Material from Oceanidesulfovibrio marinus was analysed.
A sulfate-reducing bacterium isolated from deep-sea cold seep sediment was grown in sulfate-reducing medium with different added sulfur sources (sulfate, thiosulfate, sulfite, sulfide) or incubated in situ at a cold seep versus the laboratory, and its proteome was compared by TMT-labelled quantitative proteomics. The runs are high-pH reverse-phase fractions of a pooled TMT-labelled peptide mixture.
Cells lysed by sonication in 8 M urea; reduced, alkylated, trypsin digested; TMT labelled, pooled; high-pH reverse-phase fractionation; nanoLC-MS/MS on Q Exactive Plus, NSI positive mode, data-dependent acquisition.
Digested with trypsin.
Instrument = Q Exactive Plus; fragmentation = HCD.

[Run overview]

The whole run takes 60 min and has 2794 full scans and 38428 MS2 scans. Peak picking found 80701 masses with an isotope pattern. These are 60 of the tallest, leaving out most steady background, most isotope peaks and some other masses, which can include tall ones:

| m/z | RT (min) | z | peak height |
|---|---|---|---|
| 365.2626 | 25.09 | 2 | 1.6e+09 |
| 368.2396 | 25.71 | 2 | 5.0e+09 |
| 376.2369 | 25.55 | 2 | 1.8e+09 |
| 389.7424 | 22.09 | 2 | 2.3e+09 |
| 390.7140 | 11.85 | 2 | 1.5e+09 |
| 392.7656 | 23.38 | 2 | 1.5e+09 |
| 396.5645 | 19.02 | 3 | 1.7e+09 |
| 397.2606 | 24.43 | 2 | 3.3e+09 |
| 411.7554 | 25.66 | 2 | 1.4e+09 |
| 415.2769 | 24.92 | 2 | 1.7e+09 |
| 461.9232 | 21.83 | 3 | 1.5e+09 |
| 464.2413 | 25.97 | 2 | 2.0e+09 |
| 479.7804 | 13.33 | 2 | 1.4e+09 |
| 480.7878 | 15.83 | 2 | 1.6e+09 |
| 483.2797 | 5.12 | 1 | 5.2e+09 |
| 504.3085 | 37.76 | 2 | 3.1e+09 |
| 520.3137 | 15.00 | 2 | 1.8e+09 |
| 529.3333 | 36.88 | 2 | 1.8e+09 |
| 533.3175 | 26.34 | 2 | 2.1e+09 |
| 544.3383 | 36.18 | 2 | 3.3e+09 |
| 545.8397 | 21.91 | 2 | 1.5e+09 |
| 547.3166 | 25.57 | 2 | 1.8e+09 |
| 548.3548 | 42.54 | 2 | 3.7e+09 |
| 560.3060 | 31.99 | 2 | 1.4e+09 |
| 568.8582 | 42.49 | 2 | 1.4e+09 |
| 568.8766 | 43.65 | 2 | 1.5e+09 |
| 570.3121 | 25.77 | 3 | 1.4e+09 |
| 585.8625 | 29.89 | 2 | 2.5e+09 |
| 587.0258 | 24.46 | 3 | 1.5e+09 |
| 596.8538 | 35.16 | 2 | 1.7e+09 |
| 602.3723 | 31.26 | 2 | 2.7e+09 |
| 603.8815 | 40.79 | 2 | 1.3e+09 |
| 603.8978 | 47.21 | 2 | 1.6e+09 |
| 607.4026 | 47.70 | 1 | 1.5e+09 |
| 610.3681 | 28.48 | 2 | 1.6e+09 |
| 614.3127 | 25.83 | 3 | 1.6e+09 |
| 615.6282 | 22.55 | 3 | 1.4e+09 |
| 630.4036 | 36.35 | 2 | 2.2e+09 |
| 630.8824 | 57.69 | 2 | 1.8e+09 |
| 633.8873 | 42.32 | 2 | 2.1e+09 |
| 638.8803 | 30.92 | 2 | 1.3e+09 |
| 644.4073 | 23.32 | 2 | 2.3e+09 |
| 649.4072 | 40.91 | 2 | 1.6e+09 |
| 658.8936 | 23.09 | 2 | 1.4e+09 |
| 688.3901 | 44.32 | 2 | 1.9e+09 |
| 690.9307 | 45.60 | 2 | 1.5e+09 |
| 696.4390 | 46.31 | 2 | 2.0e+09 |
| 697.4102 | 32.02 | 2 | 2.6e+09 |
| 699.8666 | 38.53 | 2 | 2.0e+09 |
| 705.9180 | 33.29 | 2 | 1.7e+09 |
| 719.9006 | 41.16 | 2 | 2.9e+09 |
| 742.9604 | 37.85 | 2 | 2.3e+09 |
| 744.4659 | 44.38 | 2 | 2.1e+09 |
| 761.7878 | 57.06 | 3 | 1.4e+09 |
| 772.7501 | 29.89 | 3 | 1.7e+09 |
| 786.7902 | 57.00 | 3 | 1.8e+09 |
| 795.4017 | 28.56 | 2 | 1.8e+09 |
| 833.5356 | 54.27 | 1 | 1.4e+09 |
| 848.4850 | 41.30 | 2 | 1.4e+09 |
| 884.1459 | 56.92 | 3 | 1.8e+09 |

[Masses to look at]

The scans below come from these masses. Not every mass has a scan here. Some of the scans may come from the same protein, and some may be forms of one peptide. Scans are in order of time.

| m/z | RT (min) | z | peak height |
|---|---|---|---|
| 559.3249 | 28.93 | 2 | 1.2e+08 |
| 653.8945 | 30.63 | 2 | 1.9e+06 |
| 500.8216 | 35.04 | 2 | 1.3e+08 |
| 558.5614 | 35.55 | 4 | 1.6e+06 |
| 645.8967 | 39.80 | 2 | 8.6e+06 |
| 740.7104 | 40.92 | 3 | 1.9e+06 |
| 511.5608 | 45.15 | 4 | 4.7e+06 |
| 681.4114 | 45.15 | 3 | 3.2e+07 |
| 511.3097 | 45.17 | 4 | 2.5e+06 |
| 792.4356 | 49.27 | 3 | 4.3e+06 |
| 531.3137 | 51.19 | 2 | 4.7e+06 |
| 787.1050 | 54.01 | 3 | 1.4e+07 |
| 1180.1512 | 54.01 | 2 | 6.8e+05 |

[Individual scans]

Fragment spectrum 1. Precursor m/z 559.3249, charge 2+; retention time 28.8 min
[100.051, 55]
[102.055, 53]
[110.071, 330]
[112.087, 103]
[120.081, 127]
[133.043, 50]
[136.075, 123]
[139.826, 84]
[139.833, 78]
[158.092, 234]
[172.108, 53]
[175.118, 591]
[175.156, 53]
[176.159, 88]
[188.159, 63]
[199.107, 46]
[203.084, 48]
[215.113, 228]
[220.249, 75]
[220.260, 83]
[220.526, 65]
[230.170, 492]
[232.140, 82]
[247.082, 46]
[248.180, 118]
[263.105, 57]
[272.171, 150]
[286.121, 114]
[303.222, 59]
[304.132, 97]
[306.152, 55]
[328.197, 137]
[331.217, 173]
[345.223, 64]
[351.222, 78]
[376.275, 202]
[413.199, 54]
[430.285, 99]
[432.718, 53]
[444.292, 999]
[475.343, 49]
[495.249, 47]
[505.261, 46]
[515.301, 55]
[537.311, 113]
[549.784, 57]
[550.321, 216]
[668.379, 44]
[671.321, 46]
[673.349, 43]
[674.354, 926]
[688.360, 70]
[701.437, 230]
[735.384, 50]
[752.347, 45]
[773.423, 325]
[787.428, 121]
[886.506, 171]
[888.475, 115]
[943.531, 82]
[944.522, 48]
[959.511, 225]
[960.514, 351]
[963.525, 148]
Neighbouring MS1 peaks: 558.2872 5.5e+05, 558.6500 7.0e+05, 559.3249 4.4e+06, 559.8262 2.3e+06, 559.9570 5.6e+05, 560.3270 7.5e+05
Top candidate: [TMT6plex]-TVEDVLGR (0.99)
From: FAD-dependent oxidoreductase (DQK91_16770, A0A6P1ZDK9)
Assignments: 444.292 (y4) | 674.354 (b4) | 175.118 (y1) | 230.170 (whole tag) | 773.423 (b5) | 158.092 (y1-NH3) | 215.113 (y2-NH3) | 550.321 (prec-H2O^2) | 331.217 (b1) | 886.506 (b6) | 328.197 (y3-NH3) | 787.428 (y7) | 112.087 (immonium R-NH3) | 430.285 (b2) | 232.140 (y2) | 943.531 (b7) | 688.360 (y6) | 345.223 (y3) | 303.222 (a1) | 102.055 (immonium E)

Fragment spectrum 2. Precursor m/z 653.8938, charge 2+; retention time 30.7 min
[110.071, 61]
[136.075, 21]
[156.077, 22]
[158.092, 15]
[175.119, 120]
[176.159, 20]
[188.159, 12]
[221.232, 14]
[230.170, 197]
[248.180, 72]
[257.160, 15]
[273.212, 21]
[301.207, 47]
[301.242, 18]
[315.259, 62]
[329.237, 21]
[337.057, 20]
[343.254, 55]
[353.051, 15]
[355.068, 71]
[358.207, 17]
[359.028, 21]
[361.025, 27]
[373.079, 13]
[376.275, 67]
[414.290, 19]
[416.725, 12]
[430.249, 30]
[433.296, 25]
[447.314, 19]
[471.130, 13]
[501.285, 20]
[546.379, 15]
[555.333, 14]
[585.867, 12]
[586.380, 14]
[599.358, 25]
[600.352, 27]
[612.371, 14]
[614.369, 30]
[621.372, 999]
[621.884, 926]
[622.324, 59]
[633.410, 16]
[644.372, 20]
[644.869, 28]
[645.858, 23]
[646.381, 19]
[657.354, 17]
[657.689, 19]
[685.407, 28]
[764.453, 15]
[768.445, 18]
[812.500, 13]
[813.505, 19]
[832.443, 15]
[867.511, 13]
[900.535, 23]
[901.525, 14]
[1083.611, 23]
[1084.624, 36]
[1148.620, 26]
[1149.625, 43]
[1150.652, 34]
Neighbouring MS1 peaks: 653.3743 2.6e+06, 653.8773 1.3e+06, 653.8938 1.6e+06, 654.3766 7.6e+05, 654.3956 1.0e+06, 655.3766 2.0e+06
Top candidate: [TMT6plex]-IM[Oxidation]AEALGK[TMT6plex] (0.90)
From: FAD-dependent oxidoreductase (DQK91_16770, A0A6P1ZDK9)
Assignments: 230.170 (whole tag) | 376.275 (y1) | 315.259 (a1) | 343.254 (b1) | 433.296 (y2) | 900.535 (y7-CH4SO) | 546.379 (y3) | 867.511 (b7-CH4SO)

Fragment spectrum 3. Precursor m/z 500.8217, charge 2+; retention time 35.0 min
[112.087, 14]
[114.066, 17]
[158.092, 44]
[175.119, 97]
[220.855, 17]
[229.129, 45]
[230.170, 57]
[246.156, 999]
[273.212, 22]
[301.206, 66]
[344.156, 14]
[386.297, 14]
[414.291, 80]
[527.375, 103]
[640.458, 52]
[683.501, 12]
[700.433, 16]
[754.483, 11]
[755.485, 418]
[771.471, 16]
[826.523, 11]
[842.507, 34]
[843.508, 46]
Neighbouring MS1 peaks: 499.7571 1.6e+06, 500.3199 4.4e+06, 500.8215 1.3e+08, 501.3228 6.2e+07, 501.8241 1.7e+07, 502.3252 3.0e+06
Top candidate: [TMT6plex]-ALLLDAR (0.90)
From: FAD-dependent oxidoreductase (DQK91_16770, A0A6P1ZDK9)
Assignments: 246.156 (y2) | 755.485 (b5) | 527.375 (b3) | 175.119 (y1) | 414.291 (b2) | 301.206 (b1) | 230.170 (whole tag) | 640.458 (b4) | 229.129 (y2-NH3) | 158.092 (y1-NH3) | 273.212 (a1) | 700.433 (y6) | 344.156 (y3-NH3) | 112.087 (immonium R-NH3) | 386.297 (a2) | 826.523 (b6)

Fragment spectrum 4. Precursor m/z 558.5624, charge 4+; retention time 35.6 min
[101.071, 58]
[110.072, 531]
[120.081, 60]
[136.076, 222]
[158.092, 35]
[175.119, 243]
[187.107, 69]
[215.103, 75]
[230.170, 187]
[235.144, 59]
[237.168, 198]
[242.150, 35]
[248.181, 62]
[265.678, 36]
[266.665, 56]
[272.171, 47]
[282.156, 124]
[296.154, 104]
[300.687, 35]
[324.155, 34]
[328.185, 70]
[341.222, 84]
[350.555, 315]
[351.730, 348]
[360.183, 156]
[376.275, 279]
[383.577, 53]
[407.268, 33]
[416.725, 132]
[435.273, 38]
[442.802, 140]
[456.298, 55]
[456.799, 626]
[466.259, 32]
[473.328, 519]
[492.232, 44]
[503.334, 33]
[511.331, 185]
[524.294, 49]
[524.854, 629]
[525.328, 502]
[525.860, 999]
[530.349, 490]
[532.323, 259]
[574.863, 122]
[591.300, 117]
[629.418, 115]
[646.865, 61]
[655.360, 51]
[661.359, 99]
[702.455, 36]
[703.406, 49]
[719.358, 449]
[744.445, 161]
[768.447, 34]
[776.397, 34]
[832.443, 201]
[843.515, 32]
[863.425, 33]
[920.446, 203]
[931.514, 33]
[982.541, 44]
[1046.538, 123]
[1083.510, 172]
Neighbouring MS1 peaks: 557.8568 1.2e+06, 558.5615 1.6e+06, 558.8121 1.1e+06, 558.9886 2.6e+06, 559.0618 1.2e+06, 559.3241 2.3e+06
Top candidate: [TMT6plex]-K[TMT6plex]DPLHVYGSDEPFIR (0.99)
From: FAD-dependent oxidoreductase (DQK91_16770, A0A6P1ZDK9)
Assignments: 456.799 (b4^2) | 110.072 (immonium H) | 525.328 (b5^2) | 351.730 (b2^2) | 350.555 (b5^3) | 532.323 (y4) | 175.119 (y1) | 136.076 (immonium Y) | 920.446 (y8) | 230.170 (whole tag) | 1083.510 (y9) | 574.863 (b6^2) | 120.081 (immonium F) | 266.665 (y4^2) | 383.577 (b6^3) | 524.294 (b10^3) | 435.273 (y3) | 702.455 (b2) | 158.092 (y1-NH3) | 776.397 (y6) | 863.425 (y7)

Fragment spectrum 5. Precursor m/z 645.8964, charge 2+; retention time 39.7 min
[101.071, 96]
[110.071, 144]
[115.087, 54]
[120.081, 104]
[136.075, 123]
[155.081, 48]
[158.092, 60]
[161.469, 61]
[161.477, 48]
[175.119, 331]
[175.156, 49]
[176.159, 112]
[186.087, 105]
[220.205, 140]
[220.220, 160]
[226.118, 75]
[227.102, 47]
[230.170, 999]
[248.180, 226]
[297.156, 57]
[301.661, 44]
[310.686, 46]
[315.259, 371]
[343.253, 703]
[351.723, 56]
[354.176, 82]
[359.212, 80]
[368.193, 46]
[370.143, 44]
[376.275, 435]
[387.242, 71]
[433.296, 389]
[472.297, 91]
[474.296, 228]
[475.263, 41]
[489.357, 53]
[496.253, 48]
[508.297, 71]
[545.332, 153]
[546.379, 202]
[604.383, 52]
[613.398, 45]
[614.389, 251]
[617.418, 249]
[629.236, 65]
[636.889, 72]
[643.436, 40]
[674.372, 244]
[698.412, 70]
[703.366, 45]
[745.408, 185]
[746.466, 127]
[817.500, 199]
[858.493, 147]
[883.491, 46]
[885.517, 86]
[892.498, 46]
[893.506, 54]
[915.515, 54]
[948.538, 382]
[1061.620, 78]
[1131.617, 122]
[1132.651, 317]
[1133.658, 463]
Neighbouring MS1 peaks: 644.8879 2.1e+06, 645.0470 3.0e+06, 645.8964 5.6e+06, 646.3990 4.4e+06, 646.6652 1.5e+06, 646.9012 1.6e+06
Relative to scan 2, the neutral mass is about 15.99 Da lighter. Shared peaks include that scan's b1, y1, y2 and y3.
Top candidate: [TMT6plex]-IMAEALGK[TMT6plex] (0.99)
From: FAD-dependent oxidoreductase (DQK91_16770, A0A6P1ZDK9)
Assignments: 230.170 (whole tag) | 343.253 (b1) | 376.275 (y1) | 433.296 (y2) | 948.538 (y7) | 315.259 (a1) | 617.418 (y4) | 674.372 (b4) | 474.296 (b2) | 546.379 (y3) | 817.500 (y6) | 745.408 (b5) | 545.332 (b3) | 858.493 (b6) | 746.466 (y5) | 636.889 (prec-H2O^2) | 915.515 (b7)

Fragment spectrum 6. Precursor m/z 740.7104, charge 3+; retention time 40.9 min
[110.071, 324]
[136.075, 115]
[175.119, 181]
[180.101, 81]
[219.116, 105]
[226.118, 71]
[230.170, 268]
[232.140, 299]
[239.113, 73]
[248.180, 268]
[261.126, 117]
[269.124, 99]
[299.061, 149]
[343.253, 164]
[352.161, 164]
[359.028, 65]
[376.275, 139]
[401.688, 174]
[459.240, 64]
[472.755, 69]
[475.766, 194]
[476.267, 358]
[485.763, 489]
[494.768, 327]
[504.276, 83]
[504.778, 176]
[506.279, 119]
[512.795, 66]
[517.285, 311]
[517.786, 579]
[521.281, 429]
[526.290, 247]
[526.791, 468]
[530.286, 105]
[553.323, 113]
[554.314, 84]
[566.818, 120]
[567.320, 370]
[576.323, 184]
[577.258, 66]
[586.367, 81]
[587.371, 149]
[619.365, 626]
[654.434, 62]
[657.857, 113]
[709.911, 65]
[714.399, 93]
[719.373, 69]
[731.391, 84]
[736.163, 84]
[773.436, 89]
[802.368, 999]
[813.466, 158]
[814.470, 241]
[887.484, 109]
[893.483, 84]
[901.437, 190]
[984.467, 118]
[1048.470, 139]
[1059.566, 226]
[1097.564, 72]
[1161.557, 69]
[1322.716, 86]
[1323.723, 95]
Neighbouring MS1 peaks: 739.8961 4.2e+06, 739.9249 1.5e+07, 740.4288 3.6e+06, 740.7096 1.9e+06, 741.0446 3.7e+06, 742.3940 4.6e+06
Top candidate: [TMT6plex]-EFLPGNTAIM[Oxidation]VPQTEDGR (0.99)
From: FAD-dependent oxidoreductase (DQK91_16770, A0A6P1ZDK9)
Assignments: 802.368 (y7) | 619.365 (b3) | 232.140 (y2) | 230.170 (whole tag) | 1059.566 (b8) | 901.437 (y8) | 175.119 (y1) | 401.688 (y7^2) | 1048.470 (y9) | 506.279 (b2) | 984.467 (y9-CH4SO) | 887.484 (b6) | 269.124 (int PGN) | 773.436 (b5) | 1097.564 (y10-CH4SO) | 1161.557 (y10) | 719.373 (prec-CH4SO^3) | 577.258 (y5)

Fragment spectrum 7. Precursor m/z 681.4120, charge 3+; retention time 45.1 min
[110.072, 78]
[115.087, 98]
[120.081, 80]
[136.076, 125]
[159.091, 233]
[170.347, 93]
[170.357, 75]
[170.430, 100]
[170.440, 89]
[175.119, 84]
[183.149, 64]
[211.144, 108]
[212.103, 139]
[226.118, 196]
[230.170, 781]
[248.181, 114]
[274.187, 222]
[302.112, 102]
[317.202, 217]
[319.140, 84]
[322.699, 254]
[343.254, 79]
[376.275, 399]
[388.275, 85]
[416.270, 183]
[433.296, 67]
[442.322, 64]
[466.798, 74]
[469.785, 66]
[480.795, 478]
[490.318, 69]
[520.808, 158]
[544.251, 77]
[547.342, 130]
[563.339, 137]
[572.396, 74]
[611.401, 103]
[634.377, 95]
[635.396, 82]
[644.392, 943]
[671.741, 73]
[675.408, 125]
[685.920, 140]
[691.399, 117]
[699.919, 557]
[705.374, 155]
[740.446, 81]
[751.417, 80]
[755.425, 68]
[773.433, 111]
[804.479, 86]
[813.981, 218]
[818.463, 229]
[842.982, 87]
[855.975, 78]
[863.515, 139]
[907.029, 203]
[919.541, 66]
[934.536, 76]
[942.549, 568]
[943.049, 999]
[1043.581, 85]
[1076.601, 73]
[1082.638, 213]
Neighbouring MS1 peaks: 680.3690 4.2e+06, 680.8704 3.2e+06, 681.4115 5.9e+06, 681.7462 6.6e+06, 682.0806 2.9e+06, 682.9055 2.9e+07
Top candidate: [TMT6plex]-SVFAGLRPLVEPGGGK[TMT6plex] (0.99)
From: FAD-dependent oxidoreductase (DQK91_16770, A0A6P1ZDK9)
Assignments: 644.392 (y5) | 230.170 (whole tag) | 699.919 (b11^2) | 480.795 (b7^2) | 376.275 (y1) | 322.699 (y5^2) | 813.981 (y14^2) | 317.202 (b1) | 1082.638 (y9) | 416.270 (b2) | 520.808 (b8-NH3^2) | 863.515 (y15^2) | 212.103 (int PGG) | 563.339 (b3) | 547.342 (y4) | 675.408 (prec-H2O^3) | 691.399 (b5) | 773.433 (y6) | 211.144 (int PL) | 634.377 (b4) | 804.479 (b6) | 388.275 (a2) | 635.396 (b10^2) | 740.446 (y13^2) | 120.081 (immonium F) | 490.318 (y3) | 755.425 (y6-H2O) | 433.296 (y2) | 183.149 (int PL-CO)

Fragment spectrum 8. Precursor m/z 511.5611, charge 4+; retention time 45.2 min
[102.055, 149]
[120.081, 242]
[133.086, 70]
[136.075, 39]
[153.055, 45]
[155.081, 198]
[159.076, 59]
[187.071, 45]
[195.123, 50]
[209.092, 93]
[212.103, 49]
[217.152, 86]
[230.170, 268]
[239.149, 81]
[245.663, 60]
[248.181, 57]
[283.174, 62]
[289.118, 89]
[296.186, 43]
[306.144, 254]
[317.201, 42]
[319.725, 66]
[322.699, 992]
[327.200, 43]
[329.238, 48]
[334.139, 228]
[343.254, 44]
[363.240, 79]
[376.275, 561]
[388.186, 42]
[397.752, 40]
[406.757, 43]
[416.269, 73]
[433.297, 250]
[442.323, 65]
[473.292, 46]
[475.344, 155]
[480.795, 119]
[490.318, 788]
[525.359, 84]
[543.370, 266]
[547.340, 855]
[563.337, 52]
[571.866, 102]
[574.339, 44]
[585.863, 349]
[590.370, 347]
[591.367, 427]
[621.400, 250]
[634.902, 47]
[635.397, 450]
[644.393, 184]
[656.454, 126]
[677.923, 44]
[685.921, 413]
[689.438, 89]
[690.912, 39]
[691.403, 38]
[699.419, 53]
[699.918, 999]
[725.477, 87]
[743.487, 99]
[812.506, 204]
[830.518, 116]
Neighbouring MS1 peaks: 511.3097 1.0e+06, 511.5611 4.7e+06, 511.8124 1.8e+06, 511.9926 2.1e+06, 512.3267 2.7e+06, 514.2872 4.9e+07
Top candidate: [TMT6plex]-SVFAGLRPLVEPGGGK[TMT6plex] at M+1 (0.99)
From: FAD-dependent oxidoreductase (DQK91_16770, A0A6P1ZDK9)
Assignments: 699.918 (b11^2) | 322.699 (y5^2) | 547.340 (y4) | 490.318 (y3) | 376.275 (y1) | 635.397 (b10^2) | 585.863 (b9^2) | 230.170 (whole tag) | 433.297 (y2) | 120.081 (immonium F) | 155.081 (int PG) | 644.393 (y5) | 102.055 (immonium E) | 480.795 (b7^2) | 217.152 (y2^2) | 416.269 (b2) | 245.663 (y3^2) | 563.337 (b3) | 212.103 (int PGG) | 473.292 (y3-NH3) | 317.201 (b1) | 690.912 (b11-H2O^2) | 691.403 (b5)

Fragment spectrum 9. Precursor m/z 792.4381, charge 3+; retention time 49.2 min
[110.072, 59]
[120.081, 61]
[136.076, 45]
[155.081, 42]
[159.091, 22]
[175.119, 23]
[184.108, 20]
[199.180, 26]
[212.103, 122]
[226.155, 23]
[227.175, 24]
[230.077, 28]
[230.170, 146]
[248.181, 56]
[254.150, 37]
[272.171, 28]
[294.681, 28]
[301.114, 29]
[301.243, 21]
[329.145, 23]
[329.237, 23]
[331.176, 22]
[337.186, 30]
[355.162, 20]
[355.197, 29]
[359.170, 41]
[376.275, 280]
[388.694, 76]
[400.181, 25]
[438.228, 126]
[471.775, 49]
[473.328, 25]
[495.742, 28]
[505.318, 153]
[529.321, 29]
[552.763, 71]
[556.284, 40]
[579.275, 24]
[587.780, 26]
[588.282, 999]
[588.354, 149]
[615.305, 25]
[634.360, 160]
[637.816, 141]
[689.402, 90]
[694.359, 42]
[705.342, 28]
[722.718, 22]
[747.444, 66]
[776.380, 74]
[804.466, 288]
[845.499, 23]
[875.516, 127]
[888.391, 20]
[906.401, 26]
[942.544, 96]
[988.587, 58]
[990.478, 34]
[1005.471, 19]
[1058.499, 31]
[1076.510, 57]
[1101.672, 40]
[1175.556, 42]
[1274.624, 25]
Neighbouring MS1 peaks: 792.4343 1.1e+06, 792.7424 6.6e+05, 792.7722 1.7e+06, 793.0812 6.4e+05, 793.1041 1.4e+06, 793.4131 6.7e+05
Top candidate: [TMT6plex]-M[Oxidation]AQEAVDNAVLIAGLEEK[TMT6plex] (0.99)
From: FAD-dependent oxidoreductase (DQK91_16770, A0A6P1ZDK9)
Assignments: 804.466 (y5) | 376.275 (y1) | 634.360 (y3) | 505.318 (y2) | 230.170 (whole tag) | 776.380 (b5) | 747.444 (y4) | 988.587 (y7) | 1175.556 (b9) | 1101.672 (y8) | 990.478 (b7) | 301.114 (int DNA) | 705.342 (b4) | 1274.624 (b10) | 400.181 (int AQEA) | 329.145 (int AQE)

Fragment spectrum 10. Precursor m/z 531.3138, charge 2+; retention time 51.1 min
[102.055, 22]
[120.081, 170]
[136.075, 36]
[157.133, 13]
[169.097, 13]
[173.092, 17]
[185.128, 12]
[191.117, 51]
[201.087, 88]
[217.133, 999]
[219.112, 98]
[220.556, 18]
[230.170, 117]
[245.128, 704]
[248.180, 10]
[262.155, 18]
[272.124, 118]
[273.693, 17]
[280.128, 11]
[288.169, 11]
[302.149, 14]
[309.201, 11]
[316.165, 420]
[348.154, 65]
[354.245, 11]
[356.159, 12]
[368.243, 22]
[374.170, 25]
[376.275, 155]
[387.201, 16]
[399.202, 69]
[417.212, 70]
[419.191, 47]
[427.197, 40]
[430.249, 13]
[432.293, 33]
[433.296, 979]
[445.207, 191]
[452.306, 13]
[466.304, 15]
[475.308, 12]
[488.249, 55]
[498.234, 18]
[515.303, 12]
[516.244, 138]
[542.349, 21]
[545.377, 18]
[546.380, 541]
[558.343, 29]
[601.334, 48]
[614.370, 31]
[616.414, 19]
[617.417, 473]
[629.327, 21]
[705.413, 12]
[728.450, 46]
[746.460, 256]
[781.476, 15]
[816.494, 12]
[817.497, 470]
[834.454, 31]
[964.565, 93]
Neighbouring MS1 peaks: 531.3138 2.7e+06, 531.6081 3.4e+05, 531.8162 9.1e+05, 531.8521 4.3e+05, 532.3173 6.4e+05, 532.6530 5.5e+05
Relative to scan 5, the neutral mass is about 229.17 Da lighter. Recurring here: scan 5's y1, y2, y3, y4, y5 and y6. Shifted by that mass: scan 5's b2 to 245.128, b3 to 316.165, b4 to 445.207, b5 to 516.244, b6 to 629.327.
Top candidate: IMAEALGK[TMT6plex] (0.99)
From: FAD-dependent oxidoreductase (DQK91_16770, A0A6P1ZDK9)
Assignments: 217.133 (a2) | 433.296 (y2) | 245.128 (b2) | 546.380 (y3) | 617.417 (y4) | 817.497 (y6) | 316.165 (b3) | 746.460 (y5) | 445.207 (b4) | 376.275 (y1) | 516.244 (b5) | 272.124 (int AEA) | 230.170 (whole tag) | 201.087 (int AE) | 417.212 (a4) | 488.249 (a5) | 601.334 (a6) | 728.450 (y5-H2O) | 427.197 (b4-H2O) | 102.055 (immonium E) | 629.327 (b6) | 498.234 (b5-H2O) | 173.092 (int AE-CO) | 157.133 (int AL-CO) | 185.128 (int AL)

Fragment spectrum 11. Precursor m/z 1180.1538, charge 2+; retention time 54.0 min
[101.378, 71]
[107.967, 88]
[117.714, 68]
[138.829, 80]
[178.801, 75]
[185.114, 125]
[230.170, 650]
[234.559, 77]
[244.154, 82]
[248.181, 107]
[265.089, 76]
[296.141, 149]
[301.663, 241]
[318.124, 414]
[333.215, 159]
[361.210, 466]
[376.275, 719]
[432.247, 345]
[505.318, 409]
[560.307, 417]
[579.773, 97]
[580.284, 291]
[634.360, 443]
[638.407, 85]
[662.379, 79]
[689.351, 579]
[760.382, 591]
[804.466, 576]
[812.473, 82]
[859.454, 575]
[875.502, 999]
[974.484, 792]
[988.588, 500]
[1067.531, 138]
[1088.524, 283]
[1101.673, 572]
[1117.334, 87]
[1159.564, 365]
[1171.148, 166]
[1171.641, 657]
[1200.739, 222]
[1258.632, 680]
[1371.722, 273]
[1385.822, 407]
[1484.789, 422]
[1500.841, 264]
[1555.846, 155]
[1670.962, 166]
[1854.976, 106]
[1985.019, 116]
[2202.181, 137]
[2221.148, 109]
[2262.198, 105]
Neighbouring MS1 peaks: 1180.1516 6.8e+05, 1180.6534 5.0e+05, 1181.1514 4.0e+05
Relative to scan 9, the neutral mass is about 16.00 Da lighter. Shared peaks include that scan's y1, y2, y3, y5, y7 and y8. Moved by the same mass: scan 9's b4 to 689.351, b5 to 760.382, b7 to 974.484, b9 to 1159.564, b10 to 1258.632.
Top candidate: [TMT6plex]-MAQEAVDNAVLIAGLEEK[TMT6plex] (0.99)
From: FAD-dependent oxidoreductase (DQK91_16770, A0A6P1ZDK9)
Assignments: 875.502 (y6) | 974.484 (b7) | 376.275 (y1) | 1258.632 (b10) | 1171.641 (prec-NH3^2) | 230.170 (whole tag) | 760.382 (b5) | 689.351 (b4) | 804.466 (y5) | 859.454 (b6) | 1101.673 (y8) | 988.588 (y7) | 361.210 (b1) | 634.360 (y3) | 1484.789 (b12) | 560.307 (b3) | 505.318 (y2) | 1385.822 (y11) | 1159.564 (b9) | 432.247 (b2) | 1088.524 (b8) | 1371.722 (b11) | 1500.841 (y12) | 1200.739 (y9) | 1670.962 (y14) | 1171.148 (prec-H2O^2) | 333.215 (a1) | 1555.846 (b13) | 1854.976 (b16)

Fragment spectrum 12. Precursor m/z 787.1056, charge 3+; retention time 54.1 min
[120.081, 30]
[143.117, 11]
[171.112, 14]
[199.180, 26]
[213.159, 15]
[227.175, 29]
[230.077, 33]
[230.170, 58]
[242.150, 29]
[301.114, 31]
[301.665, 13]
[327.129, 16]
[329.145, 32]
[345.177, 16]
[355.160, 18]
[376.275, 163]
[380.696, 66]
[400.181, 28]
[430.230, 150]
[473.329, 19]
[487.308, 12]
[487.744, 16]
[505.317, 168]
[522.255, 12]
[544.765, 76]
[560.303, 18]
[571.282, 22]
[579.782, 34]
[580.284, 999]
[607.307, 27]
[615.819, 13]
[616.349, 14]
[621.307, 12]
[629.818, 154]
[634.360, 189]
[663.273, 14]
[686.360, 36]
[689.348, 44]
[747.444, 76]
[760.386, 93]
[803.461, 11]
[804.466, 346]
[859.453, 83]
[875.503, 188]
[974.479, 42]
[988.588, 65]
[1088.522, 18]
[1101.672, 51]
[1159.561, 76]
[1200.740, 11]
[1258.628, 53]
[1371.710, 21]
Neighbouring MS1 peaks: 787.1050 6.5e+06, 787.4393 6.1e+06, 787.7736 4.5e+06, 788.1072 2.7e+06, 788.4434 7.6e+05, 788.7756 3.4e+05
The same neutral mass as scan 11, in a different charge state and at about the same time. Recurring here: that scan's y1, y2, y3, y5, y6, y7, y8 and y9.
Top candidate: [TMT6plex]-MAQEAVDNAVLIAGLEEK[TMT6plex] (0.99)
From: FAD-dependent oxidoreductase (DQK91_16770, A0A6P1ZDK9)
Assignments: 804.466 (y5) | 634.360 (y3) | 875.503 (y6) | 505.317 (y2) | 376.275 (y1) | 760.386 (b5) | 859.453 (b6) | 1159.561 (b9) | 747.444 (y4) | 988.588 (y7) | 230.170 (whole tag) | 1258.628 (b10) | 1101.672 (y8) | 689.348 (b4) | 974.479 (b7) | 230.077 (int DN) | 329.145 (int AQE) | 301.114 (int DNA) | 227.175 (int LI) | 242.150 (int IAG) | 400.181 (int AQEA) | 199.180 (int LI-CO) | 1371.710 (b11) | 560.303 (b3) | 1088.522 (b8) | 213.159 (int VL) | 616.349 (y3-H2O) | 171.112 (int AV) | 487.308 (y2-H2O) | 143.117 (int AV-CO) | 1200.740 (y9)

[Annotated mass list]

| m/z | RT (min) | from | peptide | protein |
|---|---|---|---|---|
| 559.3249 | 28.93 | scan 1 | [TMT6plex]-TVEDVLGR | FAD-dependent oxidoreductase (A0A6P1ZDK9) |
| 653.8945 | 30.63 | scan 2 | [TMT6plex]-IM[Oxidation]AEALGK[TMT6plex] | FAD-dependent oxidoreductase (A0A6P1ZDK9) |
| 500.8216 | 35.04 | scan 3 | [TMT6plex]-ALLLDAR | FAD-dependent oxidoreductase (A0A6P1ZDK9) |
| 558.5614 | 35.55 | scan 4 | [TMT6plex]-K[TMT6plex]DPLHVYGSDEPFIR | FAD-dependent oxidoreductase (A0A6P1ZDK9) |
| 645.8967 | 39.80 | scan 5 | [TMT6plex]-IMAEALGK[TMT6plex] | FAD-dependent oxidoreductase (A0A6P1ZDK9) |
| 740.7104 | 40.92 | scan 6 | [TMT6plex]-EFLPGNTAIM[Oxidation]VPQTEDGR | FAD-dependent oxidoreductase (A0A6P1ZDK9) |
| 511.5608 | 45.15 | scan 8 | [TMT6plex]-SVFAGLRPLVEPGGGK[TMT6plex] at M+1 | FAD-dependent oxidoreductase (A0A6P1ZDK9) |
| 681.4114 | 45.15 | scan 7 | [TMT6plex]-SVFAGLRPLVEPGGGK[TMT6plex] | FAD-dependent oxidoreductase (A0A6P1ZDK9) |
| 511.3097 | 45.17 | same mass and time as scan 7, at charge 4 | [TMT6plex]-SVFAGLRPLVEPGGGK[TMT6plex] | FAD-dependent oxidoreductase (A0A6P1ZDK9) |
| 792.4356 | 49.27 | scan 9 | [TMT6plex]-M[Oxidation]AQEAVDNAVLIAGLEEK[TMT6plex] | FAD-dependent oxidoreductase (A0A6P1ZDK9) |
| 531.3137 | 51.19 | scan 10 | IMAEALGK[TMT6plex] | FAD-dependent oxidoreductase (A0A6P1ZDK9) |
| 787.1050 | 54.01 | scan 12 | [TMT6plex]-MAQEAVDNAVLIAGLEEK[TMT6plex] | FAD-dependent oxidoreductase (A0A6P1ZDK9) |
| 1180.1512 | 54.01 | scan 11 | [TMT6plex]-MAQEAVDNAVLIAGLEEK[TMT6plex] | FAD-dependent oxidoreductase (A0A6P1ZDK9) |

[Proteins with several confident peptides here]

- Scans 1, 2, 3, 4, 5, 6, 7, 8, 9, 10, 11 and 12: 7 peptides of FAD-dependent oxidoreductase (DQK91_16770, A0A6P1ZDK9). These scans cover residues 256-273, 329-344, 376-393, 412-426, 461-468, 472-478 and 490-497 of its 519 residues.